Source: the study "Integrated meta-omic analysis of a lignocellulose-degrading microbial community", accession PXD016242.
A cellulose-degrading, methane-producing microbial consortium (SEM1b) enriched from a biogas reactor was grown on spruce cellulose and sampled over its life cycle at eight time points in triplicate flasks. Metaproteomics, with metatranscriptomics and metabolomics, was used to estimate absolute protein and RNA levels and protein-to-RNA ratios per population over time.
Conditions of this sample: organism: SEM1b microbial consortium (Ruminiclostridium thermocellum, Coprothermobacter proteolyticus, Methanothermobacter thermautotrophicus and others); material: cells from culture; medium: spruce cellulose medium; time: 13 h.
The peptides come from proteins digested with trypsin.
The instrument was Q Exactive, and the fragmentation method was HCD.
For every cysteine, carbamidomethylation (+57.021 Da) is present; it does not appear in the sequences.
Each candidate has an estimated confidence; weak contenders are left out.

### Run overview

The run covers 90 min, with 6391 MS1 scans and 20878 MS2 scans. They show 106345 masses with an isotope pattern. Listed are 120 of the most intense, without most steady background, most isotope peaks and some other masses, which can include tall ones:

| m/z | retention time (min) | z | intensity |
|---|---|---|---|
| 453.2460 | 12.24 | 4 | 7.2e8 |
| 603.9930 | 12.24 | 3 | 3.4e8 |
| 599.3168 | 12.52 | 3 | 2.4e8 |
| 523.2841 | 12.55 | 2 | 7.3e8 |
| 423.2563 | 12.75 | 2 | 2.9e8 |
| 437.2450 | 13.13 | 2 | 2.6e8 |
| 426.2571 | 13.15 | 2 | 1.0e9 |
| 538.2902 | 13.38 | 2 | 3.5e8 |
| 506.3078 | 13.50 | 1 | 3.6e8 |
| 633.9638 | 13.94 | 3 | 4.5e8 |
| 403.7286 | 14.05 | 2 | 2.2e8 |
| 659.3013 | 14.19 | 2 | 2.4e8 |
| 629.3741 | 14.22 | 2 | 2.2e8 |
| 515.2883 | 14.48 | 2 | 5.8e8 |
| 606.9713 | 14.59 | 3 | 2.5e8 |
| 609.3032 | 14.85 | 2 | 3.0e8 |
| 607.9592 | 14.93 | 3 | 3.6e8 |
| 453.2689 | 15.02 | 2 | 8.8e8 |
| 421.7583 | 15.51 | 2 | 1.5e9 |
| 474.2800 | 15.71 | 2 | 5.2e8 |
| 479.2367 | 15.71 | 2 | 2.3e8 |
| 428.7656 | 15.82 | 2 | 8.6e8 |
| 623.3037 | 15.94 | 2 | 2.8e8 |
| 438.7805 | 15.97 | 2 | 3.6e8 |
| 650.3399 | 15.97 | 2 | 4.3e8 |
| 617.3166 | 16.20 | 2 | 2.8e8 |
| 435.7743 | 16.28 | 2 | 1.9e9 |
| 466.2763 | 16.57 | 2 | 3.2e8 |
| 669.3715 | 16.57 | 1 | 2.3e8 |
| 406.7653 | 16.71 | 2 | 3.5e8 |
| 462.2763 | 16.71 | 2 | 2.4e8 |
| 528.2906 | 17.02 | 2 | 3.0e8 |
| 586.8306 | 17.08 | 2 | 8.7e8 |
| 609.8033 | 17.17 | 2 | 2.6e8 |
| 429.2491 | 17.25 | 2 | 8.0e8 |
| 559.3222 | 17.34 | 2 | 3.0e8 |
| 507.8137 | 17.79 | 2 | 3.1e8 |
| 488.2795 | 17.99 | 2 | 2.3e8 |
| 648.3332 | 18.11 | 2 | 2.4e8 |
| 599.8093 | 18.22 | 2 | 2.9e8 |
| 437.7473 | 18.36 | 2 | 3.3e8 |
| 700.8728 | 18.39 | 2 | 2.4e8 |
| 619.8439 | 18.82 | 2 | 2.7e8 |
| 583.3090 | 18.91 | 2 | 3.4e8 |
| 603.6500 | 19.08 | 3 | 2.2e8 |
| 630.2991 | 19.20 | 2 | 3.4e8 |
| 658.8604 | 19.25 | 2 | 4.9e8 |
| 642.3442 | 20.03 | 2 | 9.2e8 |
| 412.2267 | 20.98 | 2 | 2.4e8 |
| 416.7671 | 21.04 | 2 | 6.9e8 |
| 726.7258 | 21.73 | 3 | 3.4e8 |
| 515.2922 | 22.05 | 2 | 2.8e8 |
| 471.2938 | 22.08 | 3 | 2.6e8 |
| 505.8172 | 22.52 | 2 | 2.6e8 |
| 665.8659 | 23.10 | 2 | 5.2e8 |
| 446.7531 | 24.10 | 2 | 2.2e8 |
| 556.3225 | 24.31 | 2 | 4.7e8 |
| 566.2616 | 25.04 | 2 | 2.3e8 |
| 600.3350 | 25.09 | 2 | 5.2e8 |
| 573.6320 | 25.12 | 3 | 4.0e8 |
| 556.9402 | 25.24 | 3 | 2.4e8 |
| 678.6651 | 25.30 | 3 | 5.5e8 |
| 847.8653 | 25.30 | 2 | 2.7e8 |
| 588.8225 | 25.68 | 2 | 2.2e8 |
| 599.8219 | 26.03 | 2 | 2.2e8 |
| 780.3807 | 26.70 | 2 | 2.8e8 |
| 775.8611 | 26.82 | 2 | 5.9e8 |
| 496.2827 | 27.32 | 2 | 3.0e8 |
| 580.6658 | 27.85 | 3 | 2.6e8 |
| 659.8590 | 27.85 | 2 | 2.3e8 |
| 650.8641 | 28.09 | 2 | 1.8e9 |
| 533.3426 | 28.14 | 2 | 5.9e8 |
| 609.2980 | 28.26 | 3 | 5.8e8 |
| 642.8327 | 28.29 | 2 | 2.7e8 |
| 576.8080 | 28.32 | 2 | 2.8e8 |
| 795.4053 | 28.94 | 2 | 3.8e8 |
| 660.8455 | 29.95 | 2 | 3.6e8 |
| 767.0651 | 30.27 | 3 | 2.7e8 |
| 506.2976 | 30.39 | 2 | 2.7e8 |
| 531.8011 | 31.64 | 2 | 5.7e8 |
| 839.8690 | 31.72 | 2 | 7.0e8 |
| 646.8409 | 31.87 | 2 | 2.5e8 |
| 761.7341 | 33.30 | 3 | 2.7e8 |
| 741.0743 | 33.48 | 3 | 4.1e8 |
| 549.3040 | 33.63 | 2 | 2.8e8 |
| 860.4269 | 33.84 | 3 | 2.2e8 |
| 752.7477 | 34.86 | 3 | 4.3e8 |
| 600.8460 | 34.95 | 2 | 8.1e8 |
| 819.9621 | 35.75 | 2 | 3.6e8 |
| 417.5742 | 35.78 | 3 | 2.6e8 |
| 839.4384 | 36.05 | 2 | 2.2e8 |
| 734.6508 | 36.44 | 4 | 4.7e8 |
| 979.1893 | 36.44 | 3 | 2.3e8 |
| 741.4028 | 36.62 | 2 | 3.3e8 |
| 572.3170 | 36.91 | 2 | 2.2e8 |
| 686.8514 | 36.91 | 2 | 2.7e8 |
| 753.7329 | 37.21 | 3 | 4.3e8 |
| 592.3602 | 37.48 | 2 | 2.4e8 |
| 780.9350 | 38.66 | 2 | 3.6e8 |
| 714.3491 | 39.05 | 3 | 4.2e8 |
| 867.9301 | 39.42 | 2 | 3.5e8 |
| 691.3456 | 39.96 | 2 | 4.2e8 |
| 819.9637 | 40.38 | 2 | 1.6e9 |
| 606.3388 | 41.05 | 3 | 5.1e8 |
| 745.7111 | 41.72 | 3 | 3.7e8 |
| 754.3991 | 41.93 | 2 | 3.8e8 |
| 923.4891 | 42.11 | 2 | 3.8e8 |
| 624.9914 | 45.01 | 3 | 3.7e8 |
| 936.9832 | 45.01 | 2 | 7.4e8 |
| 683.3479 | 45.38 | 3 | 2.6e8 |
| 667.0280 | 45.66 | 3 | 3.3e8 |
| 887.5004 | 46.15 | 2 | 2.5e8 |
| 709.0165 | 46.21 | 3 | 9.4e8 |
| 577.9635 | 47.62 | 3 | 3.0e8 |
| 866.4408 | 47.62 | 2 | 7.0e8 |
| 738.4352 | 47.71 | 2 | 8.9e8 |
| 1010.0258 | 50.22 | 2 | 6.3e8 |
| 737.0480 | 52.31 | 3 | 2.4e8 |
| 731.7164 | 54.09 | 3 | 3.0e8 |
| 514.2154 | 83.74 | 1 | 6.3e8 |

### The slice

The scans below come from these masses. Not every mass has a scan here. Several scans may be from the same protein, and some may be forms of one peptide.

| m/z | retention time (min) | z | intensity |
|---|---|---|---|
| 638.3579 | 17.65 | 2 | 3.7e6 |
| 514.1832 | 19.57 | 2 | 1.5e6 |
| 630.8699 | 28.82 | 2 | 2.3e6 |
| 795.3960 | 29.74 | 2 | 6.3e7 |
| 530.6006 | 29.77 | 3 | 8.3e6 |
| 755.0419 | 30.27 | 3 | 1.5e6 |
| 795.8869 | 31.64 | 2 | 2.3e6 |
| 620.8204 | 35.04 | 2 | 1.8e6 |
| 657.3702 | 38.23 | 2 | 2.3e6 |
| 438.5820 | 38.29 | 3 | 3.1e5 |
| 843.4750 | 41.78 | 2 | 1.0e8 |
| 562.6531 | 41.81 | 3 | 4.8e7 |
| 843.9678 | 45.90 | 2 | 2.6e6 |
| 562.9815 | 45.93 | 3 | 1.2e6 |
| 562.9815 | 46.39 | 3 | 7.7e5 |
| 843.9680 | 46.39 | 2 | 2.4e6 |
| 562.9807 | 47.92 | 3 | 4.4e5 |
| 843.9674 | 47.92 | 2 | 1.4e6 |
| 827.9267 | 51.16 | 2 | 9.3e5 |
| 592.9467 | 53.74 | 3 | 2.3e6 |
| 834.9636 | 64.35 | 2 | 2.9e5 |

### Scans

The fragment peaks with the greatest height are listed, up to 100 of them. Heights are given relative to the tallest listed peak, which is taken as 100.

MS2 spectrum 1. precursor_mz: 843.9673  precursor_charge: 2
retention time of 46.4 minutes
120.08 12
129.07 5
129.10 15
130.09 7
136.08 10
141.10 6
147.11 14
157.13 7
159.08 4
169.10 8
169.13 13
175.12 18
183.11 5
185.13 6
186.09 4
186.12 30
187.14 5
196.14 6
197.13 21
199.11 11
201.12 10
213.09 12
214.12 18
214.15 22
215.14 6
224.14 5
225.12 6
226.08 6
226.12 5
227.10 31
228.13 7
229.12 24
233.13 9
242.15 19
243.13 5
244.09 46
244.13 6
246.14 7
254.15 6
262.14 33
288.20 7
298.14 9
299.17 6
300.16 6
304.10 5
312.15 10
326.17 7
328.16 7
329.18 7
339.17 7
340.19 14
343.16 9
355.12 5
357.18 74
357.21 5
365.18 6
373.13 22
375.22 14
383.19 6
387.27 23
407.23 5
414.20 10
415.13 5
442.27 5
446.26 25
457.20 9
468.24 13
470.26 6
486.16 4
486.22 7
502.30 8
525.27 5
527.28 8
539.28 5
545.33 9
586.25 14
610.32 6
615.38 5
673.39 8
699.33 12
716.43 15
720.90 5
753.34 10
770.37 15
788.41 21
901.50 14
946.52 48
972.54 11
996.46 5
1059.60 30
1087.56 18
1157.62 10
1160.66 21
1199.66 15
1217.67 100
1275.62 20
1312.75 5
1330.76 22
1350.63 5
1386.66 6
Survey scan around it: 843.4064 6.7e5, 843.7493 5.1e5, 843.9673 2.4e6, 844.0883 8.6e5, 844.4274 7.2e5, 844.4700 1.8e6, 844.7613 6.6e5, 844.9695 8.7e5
Peaks accounted for: y1 +R 175.12, y2 +I 288.20, y3 +V 387.27, y4 +D 502.30, y5 +L 615.38, y6 +T 716.43, y8 +TE 946.52, y9 +L 1059.60, y10 +T 1160.66, y11 +G 1217.67, y12 +I 1330.76, b2 +LN[Deamidated] 229.12, b3 +Q 357.18, b4 +I 470.26, b5 +G 527.28, y11-H2O 1199.66, y12-H2O 1312.75, y13-H2O 2+ 720.90, b3-H2O 339.17, b6-H2O 610.32, a2 201.12, a3 329.18, a4 442.27, internal-QIG 299.17, internal-N[Deamidated]QIG 414.20
ID: LN[Deamidated]QIGTLTETLDVIR - 90% / LNQ[Deamidated]IGTLTETLDVIR - 10%
The doubt is over which residue is modified.
Source protein: Enolase (eno, B5Y9E0, Coprothermobacter proteolyticus)

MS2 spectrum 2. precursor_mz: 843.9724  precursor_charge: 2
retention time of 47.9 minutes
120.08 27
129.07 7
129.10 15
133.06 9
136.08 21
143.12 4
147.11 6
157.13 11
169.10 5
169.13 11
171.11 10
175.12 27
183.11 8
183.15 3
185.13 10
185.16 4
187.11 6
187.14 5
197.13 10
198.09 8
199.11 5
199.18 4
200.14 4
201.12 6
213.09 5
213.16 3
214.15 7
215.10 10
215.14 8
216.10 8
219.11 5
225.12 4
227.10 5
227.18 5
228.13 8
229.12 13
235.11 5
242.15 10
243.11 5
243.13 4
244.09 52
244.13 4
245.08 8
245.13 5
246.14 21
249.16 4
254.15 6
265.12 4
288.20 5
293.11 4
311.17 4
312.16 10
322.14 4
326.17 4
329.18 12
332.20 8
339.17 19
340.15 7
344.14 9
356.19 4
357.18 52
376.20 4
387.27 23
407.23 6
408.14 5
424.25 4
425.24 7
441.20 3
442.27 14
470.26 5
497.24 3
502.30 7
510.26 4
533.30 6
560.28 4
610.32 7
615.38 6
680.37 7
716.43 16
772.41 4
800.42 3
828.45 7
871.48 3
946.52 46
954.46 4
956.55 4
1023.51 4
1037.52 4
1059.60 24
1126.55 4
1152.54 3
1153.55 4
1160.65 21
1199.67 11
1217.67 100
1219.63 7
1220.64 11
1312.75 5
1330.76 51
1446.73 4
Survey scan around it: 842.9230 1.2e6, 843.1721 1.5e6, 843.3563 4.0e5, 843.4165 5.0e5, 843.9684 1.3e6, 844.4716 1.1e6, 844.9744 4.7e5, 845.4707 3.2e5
Same precursor as scan 1, but 2 min later. The peaks in common include scan 1's y4, y5, y6, y8, y9, y10, y11 and y12.
Peaks accounted for: y1 +R 175.12, y2 +I 288.20, y3 +V 387.27, y4 +D 502.30, y5 +L 615.38, y6 +T 716.43, y8 +TE 946.52, y9 +L 1059.60, y10 +T 1160.65, y11 +G 1217.67, y12 +I 1330.76, b2 +LN[Deamidated] 229.12, b3 +Q 357.18, b4 +I 470.26, y7-NH3 828.45, y11-H2O 1199.67, y12-H2O 1312.75, b3-H2O 339.17, b3-NH3 340.15, b5-NH3 510.26, b6-H2O 610.32, a2 201.12, a3 329.18, a4 442.27, internal-IG-CO 143.12, internal-IG 171.11, internal-VI-CO 185.16, internal-DV-CO 187.11, internal-TL-CO 187.14, internal-TL-H2O 197.13, internal-VI 213.16, internal-QI-CO 214.15, internal-DV 215.10, internal-TL 215.14, internal-N[Deamidated]Q-CO 216.10, internal-QI 242.15, internal-N[Deamidated]Q 244.09
ID: LN[Deamidated]QIGTLTETLDVIR - 95%
Source protein: Enolase (eno, B5Y9E0, Coprothermobacter proteolyticus)

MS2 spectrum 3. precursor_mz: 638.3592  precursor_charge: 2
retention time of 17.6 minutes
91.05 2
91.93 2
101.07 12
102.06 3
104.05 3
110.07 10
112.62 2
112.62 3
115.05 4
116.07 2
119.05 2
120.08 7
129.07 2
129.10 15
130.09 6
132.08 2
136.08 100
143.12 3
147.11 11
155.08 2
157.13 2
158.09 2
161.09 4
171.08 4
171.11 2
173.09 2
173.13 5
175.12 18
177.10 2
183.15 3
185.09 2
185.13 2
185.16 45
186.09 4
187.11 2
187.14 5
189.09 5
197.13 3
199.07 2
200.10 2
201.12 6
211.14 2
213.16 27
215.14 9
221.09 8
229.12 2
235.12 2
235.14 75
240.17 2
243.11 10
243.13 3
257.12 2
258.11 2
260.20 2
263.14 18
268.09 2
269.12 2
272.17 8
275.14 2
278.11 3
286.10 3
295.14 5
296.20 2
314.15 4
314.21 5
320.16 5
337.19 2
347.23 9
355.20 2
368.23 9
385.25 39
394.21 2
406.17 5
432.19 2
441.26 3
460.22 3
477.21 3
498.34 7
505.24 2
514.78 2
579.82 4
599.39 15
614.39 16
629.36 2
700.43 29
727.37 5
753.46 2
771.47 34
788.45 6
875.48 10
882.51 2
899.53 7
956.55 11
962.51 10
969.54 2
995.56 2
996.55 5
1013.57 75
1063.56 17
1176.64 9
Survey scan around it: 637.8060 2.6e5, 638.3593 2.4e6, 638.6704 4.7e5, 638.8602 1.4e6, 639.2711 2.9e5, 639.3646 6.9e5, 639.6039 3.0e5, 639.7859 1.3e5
Peaks accounted for: y1 +R 175.12, y3 +PI 385.25, y4 +I 498.34, y5 +T 599.39, y6 +T 700.43, y7 +A 771.47, y8 +Q 899.53, y9 +G 956.55, y10 +G 1013.57, y11 +Y 1176.64, b2 +VY 263.14, b3 +G 320.16, b5 +GQ 505.24, y1-NH3 158.09, y3-NH3 368.23, y7-H2O 753.46, y8-NH3 882.51, y8-H2O 2+ 441.26, y10-H2O 995.56, y10-NH3 996.55, y11-H2O 2+ 579.82, a2 235.14, internal-GG 115.05, internal-AT-H2O 155.08, internal-AT 173.09, internal-IP-CO 183.15, internal-GQ 186.09, internal-TI-CO 187.14, internal-TI-H2O 197.13, internal-QA 200.10, internal-IP 211.14, internal-TI 215.14, internal-YG 221.09, internal-GGQ 243.11, internal-GQA 257.12, internal-YGG 278.11, internal-GGQA 314.15, internal-YGGQ 406.17, imm(Q) 101.07, imm(Y) 136.08
ID: VYGGQATTIPIR - 99%
Source protein: Protein translocase subunit SecY (secY, B5Y968, Coprothermobacter proteolyticus)

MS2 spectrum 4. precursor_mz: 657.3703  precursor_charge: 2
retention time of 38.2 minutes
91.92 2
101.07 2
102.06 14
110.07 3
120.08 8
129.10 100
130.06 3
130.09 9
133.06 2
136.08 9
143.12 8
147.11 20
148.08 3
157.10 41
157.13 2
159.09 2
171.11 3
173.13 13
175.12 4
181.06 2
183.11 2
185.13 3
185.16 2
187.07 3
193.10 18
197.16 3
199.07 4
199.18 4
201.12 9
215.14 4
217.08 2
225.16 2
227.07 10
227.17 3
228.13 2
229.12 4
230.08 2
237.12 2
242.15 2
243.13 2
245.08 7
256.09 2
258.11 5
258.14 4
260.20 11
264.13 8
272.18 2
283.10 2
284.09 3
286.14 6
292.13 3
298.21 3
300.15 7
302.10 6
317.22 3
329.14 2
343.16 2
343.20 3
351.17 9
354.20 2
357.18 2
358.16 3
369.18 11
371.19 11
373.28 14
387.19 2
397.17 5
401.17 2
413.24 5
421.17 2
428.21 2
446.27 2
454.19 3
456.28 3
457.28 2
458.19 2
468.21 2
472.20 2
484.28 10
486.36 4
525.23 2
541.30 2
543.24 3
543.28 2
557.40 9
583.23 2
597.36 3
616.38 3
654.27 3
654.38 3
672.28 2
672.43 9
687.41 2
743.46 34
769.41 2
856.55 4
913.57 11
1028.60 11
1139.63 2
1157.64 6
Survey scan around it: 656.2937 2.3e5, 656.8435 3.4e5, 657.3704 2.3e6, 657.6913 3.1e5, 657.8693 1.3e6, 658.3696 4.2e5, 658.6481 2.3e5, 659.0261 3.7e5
Peaks accounted for: y1 +K 147.11, y2 +I 260.20, y3 +L 373.28, y4 +I 486.36, y5 +A 557.40, y6 +N[Deamidated] 672.43, y7 +A 743.46, y8 +I 856.55, y9 +G 913.57, y10 +D 1028.60, y11 +E 1157.64, b2 +GV 157.10, b3 +E 286.14, b4 +D 401.17, b5 +G 458.19, y1-NH3 130.09, y11-H2O 1139.63, a2 129.10, a3 258.14, internal-GI-CO 143.12, internal-IA-CO 157.13, internal-GI 171.11, internal-IA 185.13, internal-AN[Deamidated] 187.07, internal-IL-CO 199.18, internal-VE-CO 201.12, internal-ED-CO 217.08, internal-ED-H2O 227.07, internal-IL 227.17, internal-VE 229.12, internal-GIA 242.15, internal-ED 245.08, internal-AN[Deamidated]A 258.11, internal-EDG-H2O 284.09, internal-AIL 298.21, internal-IAN[Deamidated] 300.15, internal-EDG 302.10, internal-DGIA 357.18, internal-IAN[Deamidated]A 371.19, internal-N[Deamidated]AIL 413.24, imm(E) 102.06
ID: GVEDGIAN[Deamidated]AILIK - 99%
Source protein: Enolase (eno, B5Y9E0, Coprothermobacter proteolyticus)

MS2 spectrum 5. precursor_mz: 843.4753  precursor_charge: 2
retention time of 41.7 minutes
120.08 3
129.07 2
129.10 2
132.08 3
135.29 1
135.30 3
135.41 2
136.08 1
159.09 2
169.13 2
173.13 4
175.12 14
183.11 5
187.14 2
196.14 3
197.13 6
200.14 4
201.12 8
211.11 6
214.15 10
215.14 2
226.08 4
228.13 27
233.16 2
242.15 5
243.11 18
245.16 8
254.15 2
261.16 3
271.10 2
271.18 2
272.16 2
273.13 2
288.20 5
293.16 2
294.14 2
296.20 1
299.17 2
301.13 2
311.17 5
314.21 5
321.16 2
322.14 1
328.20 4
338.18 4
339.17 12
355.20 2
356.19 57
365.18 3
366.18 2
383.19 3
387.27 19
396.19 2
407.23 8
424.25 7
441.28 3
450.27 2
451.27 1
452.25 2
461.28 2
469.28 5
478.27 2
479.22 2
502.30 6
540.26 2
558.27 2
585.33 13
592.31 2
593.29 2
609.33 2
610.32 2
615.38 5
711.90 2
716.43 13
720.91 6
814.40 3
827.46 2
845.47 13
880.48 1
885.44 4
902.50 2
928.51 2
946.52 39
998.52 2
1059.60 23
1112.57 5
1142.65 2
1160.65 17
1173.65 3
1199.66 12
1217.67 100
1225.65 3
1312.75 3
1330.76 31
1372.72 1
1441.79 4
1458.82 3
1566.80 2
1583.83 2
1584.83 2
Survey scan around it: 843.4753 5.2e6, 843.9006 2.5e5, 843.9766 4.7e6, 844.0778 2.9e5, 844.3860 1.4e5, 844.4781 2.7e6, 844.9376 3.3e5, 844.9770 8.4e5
Compared with scan 1, the neutral mass is about 0.98 Da lighter. The peaks in common include that scan's y4, y5, y6, y8, y9, y10, y11 and y12. Shifted by that mass: scan 1's b2 to 228.13, b3 to 356.19, b4 to 469.28.
Peaks accounted for: y1 +R 175.12, y2 +I 288.20, y3 +V 387.27, y4 +D 502.30, y5 +L 615.38, y6 +T 716.43, y7 +E 845.47, y8 +T 946.52, y9 +L 1059.60, y10 +T 1160.65, y11 +G 1217.67, y12 +I 1330.76, y13 +Q 1458.82, b2 +LN 228.13, b3 +Q 356.19, b4 +I 469.28, y2-NH3 271.18, y7-H2O 827.46, y8-H2O 928.51, y10-H2O 1142.65, y11-H2O 1199.66, y12-H2O 1312.75, y13-NH3 1441.79, y13-H2O 2+ 720.91, b2-NH3 211.11, b3-H2O 338.18, b3-NH3 339.17, b4-H2O 451.27, b4-NH3 452.25, b6-NH3 610.32, a2 200.14, a3 328.20, a4 441.28, internal-TL-CO 187.14, internal-TL-H2O 197.13, internal-QI-CO 214.15, internal-TL 215.14, internal-QI 242.15, internal-NQ 243.11, internal-IGT-H2O 254.15, internal-IGT 272.16, internal-QIG 299.17
ID: LNQIGTLTETLDVIR - 99%
Source protein: Enolase (eno, B5Y9E0, Coprothermobacter proteolyticus)
Likely also present: TVLFINLANDPAIER [z=2] - b2 201.12, b3 314.21, b4 461.28, y5 585.33, y7 814.40, y8 885.44, y9 998.52, y10 1112.57, y11 1225.65, y12 1372.72

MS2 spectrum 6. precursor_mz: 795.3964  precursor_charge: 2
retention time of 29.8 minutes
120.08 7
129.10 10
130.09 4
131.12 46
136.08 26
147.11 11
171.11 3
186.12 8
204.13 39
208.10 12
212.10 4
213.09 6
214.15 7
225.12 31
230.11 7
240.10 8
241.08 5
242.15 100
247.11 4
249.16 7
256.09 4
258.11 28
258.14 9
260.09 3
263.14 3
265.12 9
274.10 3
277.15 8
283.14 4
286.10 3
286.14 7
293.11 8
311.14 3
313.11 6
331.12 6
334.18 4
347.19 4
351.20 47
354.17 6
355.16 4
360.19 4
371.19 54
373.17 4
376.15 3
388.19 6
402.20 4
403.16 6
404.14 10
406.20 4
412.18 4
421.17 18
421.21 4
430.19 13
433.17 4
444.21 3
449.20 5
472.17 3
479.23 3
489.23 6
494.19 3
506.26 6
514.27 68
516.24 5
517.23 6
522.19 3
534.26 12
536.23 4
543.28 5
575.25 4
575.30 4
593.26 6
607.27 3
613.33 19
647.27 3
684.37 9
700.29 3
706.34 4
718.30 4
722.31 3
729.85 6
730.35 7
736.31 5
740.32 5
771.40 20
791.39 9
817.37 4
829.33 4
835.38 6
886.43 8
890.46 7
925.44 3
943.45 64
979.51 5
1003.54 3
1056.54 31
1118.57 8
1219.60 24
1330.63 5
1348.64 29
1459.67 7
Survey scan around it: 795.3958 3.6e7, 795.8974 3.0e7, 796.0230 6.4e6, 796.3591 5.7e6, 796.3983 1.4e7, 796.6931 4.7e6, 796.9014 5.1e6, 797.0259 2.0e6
Peaks accounted for: y1 +K 147.11, y2 +G 204.13, y3 +F 351.20, y4 +Y 514.27, y5 +V 613.33, y6 +A 684.37, y7 +S 771.40, y8 +D 886.43, y9 +G 943.45, y10 +L 1056.54, y11 +Y 1219.60, y12 +E 1348.64, b2 +IQ 242.15, b3 +E 371.19, b4 +Y 534.26, y1-H2O 129.10, y1-NH3 130.09, y2-H2O 186.12, y3-NH3 334.18, y9-H2O 925.44, y12-H2O 1330.63, y13-NH3 1459.67, y13-H2O 2+ 729.85, b2-NH3 225.12, b3-NH3 354.17, b4-H2O 516.24, b4-NH3 517.23, a2 214.15, a4 506.26, internal-LG 171.11, internal-QE-CO 230.11, internal-QE-H2O 240.10, internal-YL-CO 249.16, internal-DSA-H2O 256.09, internal-QE 258.11, internal-SAV 258.14, internal-GDS 260.09, internal-VY 263.14, internal-EY-CO 265.12, internal-DSA 274.10, internal-YL 277.15, internal-YF-CO 283.14, internal-LGD 286.14, internal-EY 293.11, internal-YF 311.14, internal-GDSA 331.12, internal-LGDS 373.17, internal-EYL-H2O 388.19, internal-QEY-H2O 403.16, internal-EYL 406.20, internal-QEY 421.17, internal-SAVY 421.21, internal-YLGD 449.20, imm(F) 120.08, imm(Y) 136.08, y13-H2O 2+ isotope 730.35
ID: IQEYLGDSAVYFGK - 99%
Source protein: Enolase (eno, B5Y9E0, Coprothermobacter proteolyticus)

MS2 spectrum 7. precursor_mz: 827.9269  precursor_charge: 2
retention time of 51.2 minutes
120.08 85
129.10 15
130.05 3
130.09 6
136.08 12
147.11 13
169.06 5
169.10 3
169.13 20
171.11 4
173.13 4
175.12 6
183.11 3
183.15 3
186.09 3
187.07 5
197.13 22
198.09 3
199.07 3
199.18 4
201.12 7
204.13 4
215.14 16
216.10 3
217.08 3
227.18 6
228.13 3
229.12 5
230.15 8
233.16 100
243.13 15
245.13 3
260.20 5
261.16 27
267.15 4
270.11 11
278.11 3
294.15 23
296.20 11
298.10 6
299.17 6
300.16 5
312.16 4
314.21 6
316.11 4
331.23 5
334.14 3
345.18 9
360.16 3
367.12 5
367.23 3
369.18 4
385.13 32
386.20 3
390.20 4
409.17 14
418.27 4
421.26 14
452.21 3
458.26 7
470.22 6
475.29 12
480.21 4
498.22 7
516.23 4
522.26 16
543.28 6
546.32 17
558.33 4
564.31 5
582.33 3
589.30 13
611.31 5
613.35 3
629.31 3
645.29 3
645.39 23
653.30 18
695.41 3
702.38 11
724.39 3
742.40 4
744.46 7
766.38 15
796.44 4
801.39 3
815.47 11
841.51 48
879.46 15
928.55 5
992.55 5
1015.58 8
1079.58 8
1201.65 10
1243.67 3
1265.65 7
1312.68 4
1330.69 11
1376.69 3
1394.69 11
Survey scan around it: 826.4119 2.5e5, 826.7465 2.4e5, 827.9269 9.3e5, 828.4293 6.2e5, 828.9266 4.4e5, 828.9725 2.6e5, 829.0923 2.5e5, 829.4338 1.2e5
Peaks accounted for: no assignments
ID: unassigned

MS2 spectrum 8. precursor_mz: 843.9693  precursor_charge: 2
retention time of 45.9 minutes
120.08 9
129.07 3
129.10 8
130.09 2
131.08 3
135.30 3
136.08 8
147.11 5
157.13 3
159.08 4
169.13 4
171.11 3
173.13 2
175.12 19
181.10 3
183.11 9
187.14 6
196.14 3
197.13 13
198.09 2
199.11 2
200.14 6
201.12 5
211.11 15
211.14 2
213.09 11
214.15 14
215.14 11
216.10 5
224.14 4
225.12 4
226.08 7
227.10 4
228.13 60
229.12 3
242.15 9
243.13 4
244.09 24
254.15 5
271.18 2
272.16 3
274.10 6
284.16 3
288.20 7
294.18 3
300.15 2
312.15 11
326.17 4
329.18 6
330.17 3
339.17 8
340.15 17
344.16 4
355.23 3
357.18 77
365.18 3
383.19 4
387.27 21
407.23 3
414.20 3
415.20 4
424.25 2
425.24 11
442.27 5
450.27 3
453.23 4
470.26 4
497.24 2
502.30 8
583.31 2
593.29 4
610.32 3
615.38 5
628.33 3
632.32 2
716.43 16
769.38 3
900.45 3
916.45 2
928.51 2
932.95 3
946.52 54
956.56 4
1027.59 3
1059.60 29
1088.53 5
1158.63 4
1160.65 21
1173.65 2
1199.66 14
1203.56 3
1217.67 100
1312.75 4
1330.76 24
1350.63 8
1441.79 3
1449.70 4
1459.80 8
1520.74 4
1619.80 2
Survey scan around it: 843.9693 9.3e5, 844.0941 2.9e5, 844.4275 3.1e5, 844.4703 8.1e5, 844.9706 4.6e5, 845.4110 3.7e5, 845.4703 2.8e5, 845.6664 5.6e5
Same precursor as scan 1. A modification may sit on another residue here, which would move the fragments between the two sites. Shared peaks include scan 1's y4, y5, y6, y8, y9, y10, y11 and y12.
Peaks accounted for: y1 +R 175.12, y2 +I 288.20, y3 +V 387.27, y4 +D 502.30, y5 +L 615.38, y6 +T 716.43, y8 +TE 946.52, y9 +L 1059.60, y10 +T 1160.65, y11 +G 1217.67, y12 +I 1330.76, y13 +Q[Deamidated] 1459.80, b2 +LN 228.13, b3 +Q[Deamidated] 357.18, b4 +I 470.26, b6 +GT 628.33, y2-NH3 271.18, y8-H2O 928.51, y11-H2O 1199.66, y12-H2O 1312.75, y13-H2O 1441.79, b2-NH3 211.11, b3-H2O 339.17, b3-NH3 340.15, b4-NH3 453.23, b6-H2O 610.32, a2 200.14, a3 329.18, a4 442.27, internal-GT-CO 131.08, internal-GT 159.08, internal-IG 171.11, internal-TL-CO 187.14, internal-TL-H2O 197.13, internal-LD-CO 201.12, internal-TL 215.14, internal-NQ[Deamidated]-CO 216.10, internal-LD 229.12, internal-Q[Deamidated]I 243.13, internal-NQ[Deamidated] 244.09, internal-IGT-H2O 254.15, internal-IGT 272.16, internal-Q[Deamidated]IG 300.15, internal-TLD-H2O 312.15, internal-TLD 330.17, internal-NQ[Deamidated]IG 414.20
ID: LNQ[Deamidated]IGTLTETLDVIR - 99%
Source protein: Enolase (eno, B5Y9E0, Coprothermobacter proteolyticus)

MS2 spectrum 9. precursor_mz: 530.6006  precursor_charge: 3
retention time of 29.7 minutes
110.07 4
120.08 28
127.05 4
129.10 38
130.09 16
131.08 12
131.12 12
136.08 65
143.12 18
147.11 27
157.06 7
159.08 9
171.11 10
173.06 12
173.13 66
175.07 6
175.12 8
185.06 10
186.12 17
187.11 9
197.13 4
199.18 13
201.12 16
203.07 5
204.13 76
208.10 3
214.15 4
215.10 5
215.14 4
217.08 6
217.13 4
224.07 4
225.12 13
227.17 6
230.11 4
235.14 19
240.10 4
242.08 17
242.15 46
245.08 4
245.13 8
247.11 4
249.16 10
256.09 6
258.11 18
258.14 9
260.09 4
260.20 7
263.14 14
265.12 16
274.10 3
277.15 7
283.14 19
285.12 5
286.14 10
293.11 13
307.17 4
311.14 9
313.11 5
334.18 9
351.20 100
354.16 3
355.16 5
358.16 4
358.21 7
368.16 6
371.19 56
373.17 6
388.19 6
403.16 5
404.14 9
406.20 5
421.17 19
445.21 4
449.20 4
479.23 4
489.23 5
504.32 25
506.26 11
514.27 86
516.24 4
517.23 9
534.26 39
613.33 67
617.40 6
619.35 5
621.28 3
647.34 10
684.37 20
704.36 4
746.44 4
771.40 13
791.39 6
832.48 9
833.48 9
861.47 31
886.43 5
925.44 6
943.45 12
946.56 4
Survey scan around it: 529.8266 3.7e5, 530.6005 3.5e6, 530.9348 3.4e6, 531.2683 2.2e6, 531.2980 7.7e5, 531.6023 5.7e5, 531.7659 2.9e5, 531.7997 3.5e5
The same neutral mass as scan 6, in a different charge state and at about the same time. Shared peaks include that scan's y2, y3, y4, y5, y6, y7, y8 and y9.
Peaks accounted for: y1 +K 147.11, y2 +G 204.13, y3 +F 351.20, y4 +Y 514.27, y5 +V 613.33, y5 2+ 307.17, y6 +A 684.37, y7 +S 771.40, y8 +D 886.43, y9 +G 943.45, b2 +IQ 242.15, b3 +E 371.19, b4 +Y 534.26, b5 +L 647.34, b6 +G 704.36, y1-H2O 129.10, y1-NH3 130.09, y2-H2O 186.12, y2-NH3 187.11, y3-NH3 334.18, y9-H2O 925.44, b2-NH3 225.12, b3-NH3 354.16, b4-H2O 516.24, b4-NH3 517.23, a2 214.15, a4 506.26, a5 619.35, internal-SA-CO 131.08, internal-LG-CO 143.12, internal-SA 159.08, internal-LG 171.11, internal-GD 173.06, internal-DS-CO 175.07, internal-DS-H2O 185.06, internal-DS 203.07, internal-QE-CO 230.11, internal-VY-CO 235.14, internal-QE-H2O 240.10, internal-GDS-H2O 242.08, internal-YL-CO 249.16, internal-DSA-H2O 256.09, internal-QE 258.11, internal-SAV 258.14, internal-GDS 260.09, internal-VY 263.14, internal-EY-CO 265.12, internal-DSA 274.10, internal-YL 277.15, internal-YF-CO 283.14, internal-LGD 286.14, internal-EY 293.11, internal-YF 311.14, internal-YFG 368.16, internal-LGDS 373.17, internal-EYL-H2O 388.19, internal-QEY-H2O 403.16, internal-EYL 406.20, internal-QEY 421.17, internal-YLGD 449.20, imm(F) 120.08, imm(Y) 136.08
ID: IQEYLGDSAVYFGK - 99%
Source protein: Enolase (eno, B5Y9E0, Coprothermobacter proteolyticus)

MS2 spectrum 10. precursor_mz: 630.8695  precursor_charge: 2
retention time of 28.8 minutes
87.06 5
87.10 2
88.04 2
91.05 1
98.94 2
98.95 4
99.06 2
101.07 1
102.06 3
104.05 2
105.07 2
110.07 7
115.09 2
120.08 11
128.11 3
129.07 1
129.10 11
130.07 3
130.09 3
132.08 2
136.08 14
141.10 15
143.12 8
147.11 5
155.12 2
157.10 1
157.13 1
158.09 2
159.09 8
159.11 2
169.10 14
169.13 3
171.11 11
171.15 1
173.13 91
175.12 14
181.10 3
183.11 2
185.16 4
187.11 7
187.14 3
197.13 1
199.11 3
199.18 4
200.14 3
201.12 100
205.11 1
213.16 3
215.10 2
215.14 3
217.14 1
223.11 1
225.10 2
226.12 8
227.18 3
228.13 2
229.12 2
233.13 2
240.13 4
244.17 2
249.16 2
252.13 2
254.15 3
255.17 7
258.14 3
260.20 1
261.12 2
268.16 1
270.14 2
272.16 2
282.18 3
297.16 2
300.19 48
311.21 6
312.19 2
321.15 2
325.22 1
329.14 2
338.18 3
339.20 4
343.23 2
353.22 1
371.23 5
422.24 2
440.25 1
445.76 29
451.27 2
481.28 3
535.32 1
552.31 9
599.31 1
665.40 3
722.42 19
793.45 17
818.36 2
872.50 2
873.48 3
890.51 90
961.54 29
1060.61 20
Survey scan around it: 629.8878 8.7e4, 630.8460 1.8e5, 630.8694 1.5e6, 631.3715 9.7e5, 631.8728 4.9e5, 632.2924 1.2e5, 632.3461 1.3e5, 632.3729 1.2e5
Peaks accounted for: y1 +R 175.12, y2 +Y 338.18, y3 +L 451.27, y4 +T 552.31, y5 +I 665.40, y6 +G 722.42, y7 +A 793.45, y8 +P 890.51, y8 2+ 445.76, y9 +A 961.54, y9 2+ 481.28, y10 +V 1060.61, b2 +SI 201.12, b3 +V 300.19, b4 +A 371.23, y1-NH3 158.09, y2-NH3 321.15, y8-H2O 872.50, y8-NH3 873.48, b2-H2O 183.11, b3-H2O 282.18, b4-H2O 353.22, a2 173.13, a4 343.23, internal-AG-CO 101.07, internal-AG 129.07, internal-AP-CO 141.10, internal-VA-CO 143.12, internal-AP 169.10, internal-VA 171.11, internal-IV-CO 185.16, internal-IT-CO 187.14, internal-IT-H2O 197.13, internal-IV 213.16, internal-IT 215.14, internal-PAG 226.12, internal-APA 240.13, internal-GIT-H2O 254.15, internal-VAP 268.16, internal-GIT 272.16, internal-APAG 297.16, internal-VAPA 339.20, internal-PAGIT 440.25, imm(Y) 136.08
ID: SIVAPAGITLYR - 99%
Source protein: Diaminopimelate decarboxylase (lysA, L7VTS4, Thermoclostridium stercorarium)

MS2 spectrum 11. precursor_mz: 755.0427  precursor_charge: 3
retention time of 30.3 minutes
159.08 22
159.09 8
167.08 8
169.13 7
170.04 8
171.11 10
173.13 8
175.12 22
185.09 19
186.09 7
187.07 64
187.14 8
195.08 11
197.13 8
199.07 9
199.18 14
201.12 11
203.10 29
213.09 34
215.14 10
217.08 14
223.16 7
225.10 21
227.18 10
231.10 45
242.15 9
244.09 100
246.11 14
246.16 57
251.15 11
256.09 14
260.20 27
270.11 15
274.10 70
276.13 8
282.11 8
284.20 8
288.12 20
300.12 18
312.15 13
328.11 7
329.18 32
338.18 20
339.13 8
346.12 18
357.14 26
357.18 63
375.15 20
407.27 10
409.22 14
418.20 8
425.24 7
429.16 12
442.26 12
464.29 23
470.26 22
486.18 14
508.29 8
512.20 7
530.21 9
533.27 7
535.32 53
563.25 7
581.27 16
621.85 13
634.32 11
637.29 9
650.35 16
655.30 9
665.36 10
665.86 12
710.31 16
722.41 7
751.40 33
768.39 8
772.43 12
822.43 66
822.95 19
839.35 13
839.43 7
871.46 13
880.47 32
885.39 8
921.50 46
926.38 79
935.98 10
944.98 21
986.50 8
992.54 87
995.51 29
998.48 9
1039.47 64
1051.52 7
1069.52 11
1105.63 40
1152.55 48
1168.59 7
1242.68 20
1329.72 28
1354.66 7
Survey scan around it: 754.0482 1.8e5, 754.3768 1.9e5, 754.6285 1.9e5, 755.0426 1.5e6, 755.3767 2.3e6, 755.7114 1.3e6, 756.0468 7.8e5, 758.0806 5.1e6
Peaks accounted for: y2 +IK 260.20, y3 +F 407.27, y4 +G 464.29, y5 +A 535.32, y6 +N[Deamidated] 650.35, y7 +T 751.40, y8 +A 822.43, y9 +V 921.50, y10 +A 992.54, y11 +L 1105.63, y12 +H 1242.68, y12 2+ 621.85, y13 +S 1329.72, y13 2+ 665.36, y15 2+ +TI 772.43, y16 2+ +T 822.95, y17 2+ +D 880.47, y18 2+ +E 944.98, y19 2+ +T 995.51, b3 +SGE 274.10, b4 +T 375.15, y17-H2O 2+ 871.46, y18-H2O 2+ 935.98, y19-H2O 2+ 986.50, y20-NH3 2+ 1051.52, b3-H2O 256.09, b4-H2O 357.14, b5-H2O 486.18, a3 246.11, internal-AVA 242.15, internal-N[Deamidated]AG 244.09, internal-GET-H2O 270.11, internal-AGF 276.13, internal-LAV 284.20, internal-GET 288.12, internal-TED-H2O 328.11, internal-ISH 338.18, internal-TED 346.12, internal-SHLA 409.22, y13 2+ isotope 665.86
ID: SGETEDTTISHLAVATN[Deamidated]AGFIK - 99%
Source protein: Enolase (eno, B5Y9E0, Coprothermobacter proteolyticus)

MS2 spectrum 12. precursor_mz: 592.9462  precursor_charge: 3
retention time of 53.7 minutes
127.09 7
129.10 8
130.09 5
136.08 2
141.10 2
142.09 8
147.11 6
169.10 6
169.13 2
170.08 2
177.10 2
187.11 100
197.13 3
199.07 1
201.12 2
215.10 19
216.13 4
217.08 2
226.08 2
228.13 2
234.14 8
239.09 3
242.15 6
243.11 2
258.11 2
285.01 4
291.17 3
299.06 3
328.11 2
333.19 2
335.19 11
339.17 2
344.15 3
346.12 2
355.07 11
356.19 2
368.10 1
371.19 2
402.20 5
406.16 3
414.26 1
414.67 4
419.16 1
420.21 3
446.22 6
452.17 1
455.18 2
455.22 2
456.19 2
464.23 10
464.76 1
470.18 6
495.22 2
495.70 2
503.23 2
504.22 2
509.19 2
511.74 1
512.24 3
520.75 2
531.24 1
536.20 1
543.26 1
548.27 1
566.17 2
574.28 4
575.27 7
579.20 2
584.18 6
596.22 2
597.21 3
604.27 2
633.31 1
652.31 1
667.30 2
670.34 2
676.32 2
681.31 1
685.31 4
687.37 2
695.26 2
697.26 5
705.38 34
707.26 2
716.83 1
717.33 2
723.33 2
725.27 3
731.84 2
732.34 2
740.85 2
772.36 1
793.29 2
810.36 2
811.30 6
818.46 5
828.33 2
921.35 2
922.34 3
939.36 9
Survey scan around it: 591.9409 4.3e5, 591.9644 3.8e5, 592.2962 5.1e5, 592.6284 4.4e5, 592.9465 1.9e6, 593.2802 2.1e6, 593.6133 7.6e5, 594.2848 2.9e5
Peaks accounted for: no assignments
ID: no reliable match

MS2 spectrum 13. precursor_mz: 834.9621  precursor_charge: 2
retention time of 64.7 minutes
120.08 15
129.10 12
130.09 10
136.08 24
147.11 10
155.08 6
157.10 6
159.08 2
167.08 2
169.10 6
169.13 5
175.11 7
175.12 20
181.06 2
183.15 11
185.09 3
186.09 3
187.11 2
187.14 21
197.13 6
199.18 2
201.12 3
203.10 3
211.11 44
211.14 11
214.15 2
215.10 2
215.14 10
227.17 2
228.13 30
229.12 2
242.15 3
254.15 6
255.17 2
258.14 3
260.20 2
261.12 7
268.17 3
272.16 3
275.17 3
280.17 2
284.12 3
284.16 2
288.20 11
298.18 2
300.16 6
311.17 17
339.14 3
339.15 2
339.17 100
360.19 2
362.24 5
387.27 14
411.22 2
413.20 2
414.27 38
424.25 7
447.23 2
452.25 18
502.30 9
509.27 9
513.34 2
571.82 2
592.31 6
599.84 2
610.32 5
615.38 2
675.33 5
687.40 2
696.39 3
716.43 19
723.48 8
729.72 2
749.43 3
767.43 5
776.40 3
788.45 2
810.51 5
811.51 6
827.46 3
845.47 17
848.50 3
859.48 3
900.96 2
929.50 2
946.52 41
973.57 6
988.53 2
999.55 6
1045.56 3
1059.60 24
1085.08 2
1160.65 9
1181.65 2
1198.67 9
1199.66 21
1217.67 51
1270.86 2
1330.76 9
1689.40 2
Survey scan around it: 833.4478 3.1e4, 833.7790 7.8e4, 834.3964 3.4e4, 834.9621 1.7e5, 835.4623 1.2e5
Peaks accounted for: y1 +R 175.12, y2 +I 288.20, y3 +V 387.27, y4 +D 502.30, y5 +L 615.38, y6 +T 716.43, y7 +E 845.47, y8 +T 946.52, y9 +L 1059.60, y10 +T 1160.65, y11 +G 1217.67, y12 +I 1330.76, b2 +LN 228.13, b3 +Q[Ammonia-loss] 339.17, b4 +I 452.25, b5 +G 509.27, b6 +T 610.32, y7-H2O 827.46, y10-H2O 2+ 571.82, y11-H2O 1199.66, b2-NH3 211.11, b6-H2O 592.31, a3 311.17, a4 424.25, internal-GT 159.08, internal-DV-CO 187.11, internal-TL-CO 187.14, internal-TL-H2O 197.13, internal-LD-CO 201.12, internal-DV 215.10, internal-TL 215.14, internal-LD 229.12, internal-IGT-H2O 254.15, internal-IGT 272.16
ID: LNQ[Ammonia-loss]IGTLTETLDVIR - 50% / LN[Ammonia-loss]QIGTLTETLDVIR - 25% / none of these - 25%
The doubt is over which residue is modified.
Source protein: Enolase (eno, B5Y9E0, Coprothermobacter proteolyticus), if the peptide is right

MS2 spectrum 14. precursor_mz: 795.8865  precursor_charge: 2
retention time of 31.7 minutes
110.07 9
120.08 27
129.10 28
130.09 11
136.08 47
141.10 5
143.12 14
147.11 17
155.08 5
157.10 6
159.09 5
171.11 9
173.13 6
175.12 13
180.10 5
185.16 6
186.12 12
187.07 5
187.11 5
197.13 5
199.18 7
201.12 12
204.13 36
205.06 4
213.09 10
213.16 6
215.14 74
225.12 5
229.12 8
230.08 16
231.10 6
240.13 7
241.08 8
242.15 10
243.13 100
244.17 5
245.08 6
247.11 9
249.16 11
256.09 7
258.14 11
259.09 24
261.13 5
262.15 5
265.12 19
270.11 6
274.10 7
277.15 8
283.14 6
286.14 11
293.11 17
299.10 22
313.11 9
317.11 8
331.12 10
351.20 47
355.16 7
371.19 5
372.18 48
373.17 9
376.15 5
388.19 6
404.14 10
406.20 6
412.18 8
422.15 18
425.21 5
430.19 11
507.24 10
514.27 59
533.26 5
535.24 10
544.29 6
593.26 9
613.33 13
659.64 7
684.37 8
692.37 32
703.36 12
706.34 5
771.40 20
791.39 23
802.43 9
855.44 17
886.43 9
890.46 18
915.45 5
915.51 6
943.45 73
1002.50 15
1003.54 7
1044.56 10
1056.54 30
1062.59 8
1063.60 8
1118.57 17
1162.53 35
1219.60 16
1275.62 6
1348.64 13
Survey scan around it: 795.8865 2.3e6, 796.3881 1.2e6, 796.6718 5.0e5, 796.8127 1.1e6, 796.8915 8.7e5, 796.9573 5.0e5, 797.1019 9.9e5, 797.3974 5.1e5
Relative to scan 9, this peptide measures about 0.98 Da heavier. The peaks in common include scan 9's y2, y3, y4, y5, y6, y7, y8 and y9. Shifted by that mass: that scan's b2 to 243.13, b3 to 372.18, b4 to 535.24.
Peaks accounted for: y1 +K 147.11, y2 +G 204.13, y3 +F 351.20, y4 +Y 514.27, y5 +V 613.33, y6 +A 684.37, y7 +S 771.40, y8 +D 886.43, y9 +G 943.45, y10 +L 1056.54, y11 +Y 1219.60, y12 +E 1348.64, b2 +IQ[Deamidated] 243.13, b3 +E 372.18, b4 +Y 535.24, y1-H2O 129.10, y1-NH3 130.09, y2-H2O 186.12, y2-NH3 187.11, b2-H2O 225.12, a2 215.14, a4 507.24, internal-LG-CO 143.12, internal-LG 171.11, internal-Q[Deamidated]E-CO 231.10, internal-SAV-H2O 240.13, internal-Q[Deamidated]E-H2O 241.08, internal-YL-CO 249.16, internal-DSA-H2O 256.09, internal-SAV 258.14, internal-Q[Deamidated]E 259.09, internal-EY-CO 265.12, internal-DSA 274.10, internal-YL 277.15, internal-LGD 286.14, internal-EY 293.11, internal-GDSA 331.12, internal-LGDS 373.17, internal-EYL-H2O 388.19, internal-Q[Deamidated]EY-H2O 404.14, internal-EYL 406.20, internal-Q[Deamidated]EY 422.15, imm(F) 120.08, imm(Y) 136.08
ID: IQ[Deamidated]EYLGDSAVYFGK - 98%
Source protein: Enolase (eno, B5Y9E0, Coprothermobacter proteolyticus)

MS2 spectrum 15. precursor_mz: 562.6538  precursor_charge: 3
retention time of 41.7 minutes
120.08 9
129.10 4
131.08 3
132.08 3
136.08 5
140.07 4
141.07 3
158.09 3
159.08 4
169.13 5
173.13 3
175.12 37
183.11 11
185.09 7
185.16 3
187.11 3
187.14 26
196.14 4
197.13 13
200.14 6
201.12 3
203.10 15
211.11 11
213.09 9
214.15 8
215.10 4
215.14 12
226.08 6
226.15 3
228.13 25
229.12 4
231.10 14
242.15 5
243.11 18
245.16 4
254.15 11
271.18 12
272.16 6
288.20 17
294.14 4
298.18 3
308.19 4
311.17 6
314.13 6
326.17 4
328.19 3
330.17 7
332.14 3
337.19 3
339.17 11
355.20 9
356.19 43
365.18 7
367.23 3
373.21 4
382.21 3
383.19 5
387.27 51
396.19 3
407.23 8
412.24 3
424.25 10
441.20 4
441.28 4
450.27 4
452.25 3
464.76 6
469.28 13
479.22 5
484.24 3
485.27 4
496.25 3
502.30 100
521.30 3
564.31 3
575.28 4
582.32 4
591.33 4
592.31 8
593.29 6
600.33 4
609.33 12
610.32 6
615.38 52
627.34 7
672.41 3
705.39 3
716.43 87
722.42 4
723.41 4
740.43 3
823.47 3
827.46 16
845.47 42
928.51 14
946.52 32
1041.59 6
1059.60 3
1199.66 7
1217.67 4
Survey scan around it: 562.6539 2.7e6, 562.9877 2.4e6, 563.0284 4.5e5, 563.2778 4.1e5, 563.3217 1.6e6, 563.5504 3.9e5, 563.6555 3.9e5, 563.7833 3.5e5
The same neutral mass as scan 5, at another charge and at about the same time. The peaks in common include scan 5's y3, y4, y5, y6, y7, y8, y9 and y11.
Peaks accounted for: y1 +R 175.12, y2 +I 288.20, y3 +V 387.27, y4 +D 502.30, y5 +L 615.38, y5 2+ 308.19, y6 +T 716.43, y7 +E 845.47, y8 +T 946.52, y9 +L 1059.60, y11 +GT 1217.67, y11 2+ 609.33, b2 +LN 228.13, b3 +Q 356.19, b4 +I 469.28, b6 +GT 627.34, b7 +L 740.43, y1-NH3 158.09, y2-NH3 271.18, y4-NH3 485.27, y7-H2O 827.46, y8-H2O 928.51, y8-H2O 2+ 464.76, y9-H2O 1041.59, y9-H2O 2+ 521.30, y11-H2O 1199.66, y11-H2O 2+ 600.33, b2-NH3 211.11, b3-NH3 339.17, b4-NH3 452.25, b6-NH3 610.32, b7-H2O 722.42, b7-NH3 723.41, b8-H2O 823.47, a2 200.14, a4 441.28, internal-GT-CO 131.08, internal-GT-H2O 141.07, internal-GT 159.08, internal-DV-CO 187.11, internal-TL-CO 187.14, internal-TL-H2O 197.13, internal-LD-CO 201.12, internal-TE-CO 203.10, internal-TE-H2O 213.09, internal-QI-CO 214.15, internal-DV 215.10, internal-TL 215.14, internal-LD 229.12, internal-TE 231.10, internal-QI 242.15, internal-NQ 243.11, internal-IGT-H2O 254.15, internal-IGT 272.16, internal-TET-H2O 314.13, internal-LDV 328.19, internal-TLD 330.17, internal-TET 332.14, internal-GTLT 373.21
ID: LNQIGTLTETLDVIR - 99%
Source protein: Enolase (eno, B5Y9E0, Coprothermobacter proteolyticus)

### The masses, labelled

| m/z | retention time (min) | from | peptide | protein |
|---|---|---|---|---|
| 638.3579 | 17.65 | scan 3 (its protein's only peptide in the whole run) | VYGGQATTIPIR | secY (rests on one peptide) |
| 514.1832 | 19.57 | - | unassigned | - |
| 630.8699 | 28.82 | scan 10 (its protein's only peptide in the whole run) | SIVAPAGITLYR | lysA (rests on one peptide) |
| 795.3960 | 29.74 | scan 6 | IQEYLGDSAVYFGK | eno |
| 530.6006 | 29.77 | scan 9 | IQEYLGDSAVYFGK | eno |
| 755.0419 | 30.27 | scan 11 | SGETEDTTISHLAVATN[Deamidated]AGFIK | eno |
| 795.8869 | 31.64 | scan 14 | IQ[Deamidated]EYLGDSAVYFGK | eno |
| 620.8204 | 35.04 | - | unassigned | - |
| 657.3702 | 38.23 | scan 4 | GVEDGIAN[Deamidated]AILIK | eno |
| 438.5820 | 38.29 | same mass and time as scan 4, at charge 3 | GVEDGIAN[Deamidated]AILIK | eno |
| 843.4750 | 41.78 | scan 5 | LNQIGTLTETLDVIR | eno |
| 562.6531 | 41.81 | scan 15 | LNQIGTLTETLDVIR | eno |
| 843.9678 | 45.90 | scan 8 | LNQ[Deamidated]IGTLTETLDVIR | eno |
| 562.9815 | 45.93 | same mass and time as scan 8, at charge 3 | LNQ[Deamidated]IGTLTETLDVIR | eno |
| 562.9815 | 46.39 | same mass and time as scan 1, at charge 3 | LN[Deamidated]QIGTLTETLDVIR (site uncertain) | eno |
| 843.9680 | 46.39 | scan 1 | LN[Deamidated]QIGTLTETLDVIR (site uncertain) | eno |
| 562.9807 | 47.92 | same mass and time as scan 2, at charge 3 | LN[Deamidated]QIGTLTETLDVIR | eno |
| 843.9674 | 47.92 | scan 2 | LN[Deamidated]QIGTLTETLDVIR | eno |
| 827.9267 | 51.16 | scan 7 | unassigned | - |
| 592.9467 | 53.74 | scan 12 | unassigned | - |
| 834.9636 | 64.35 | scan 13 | LNQ[Ammonia-loss]IGTLTETLDVIR (only a guess) | eno, if the peptide is right |

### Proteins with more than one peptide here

- Scans 1, 2, 4, 5, 6, 8, 9, 11, 14 and 15: 4 peptides of Enolase (eno, B5Y9E0, Coprothermobacter proteolyticus). These scans cover residues 327-354, 369-390 and 409-422 of its 432 residues. Scan 13 may belong here too.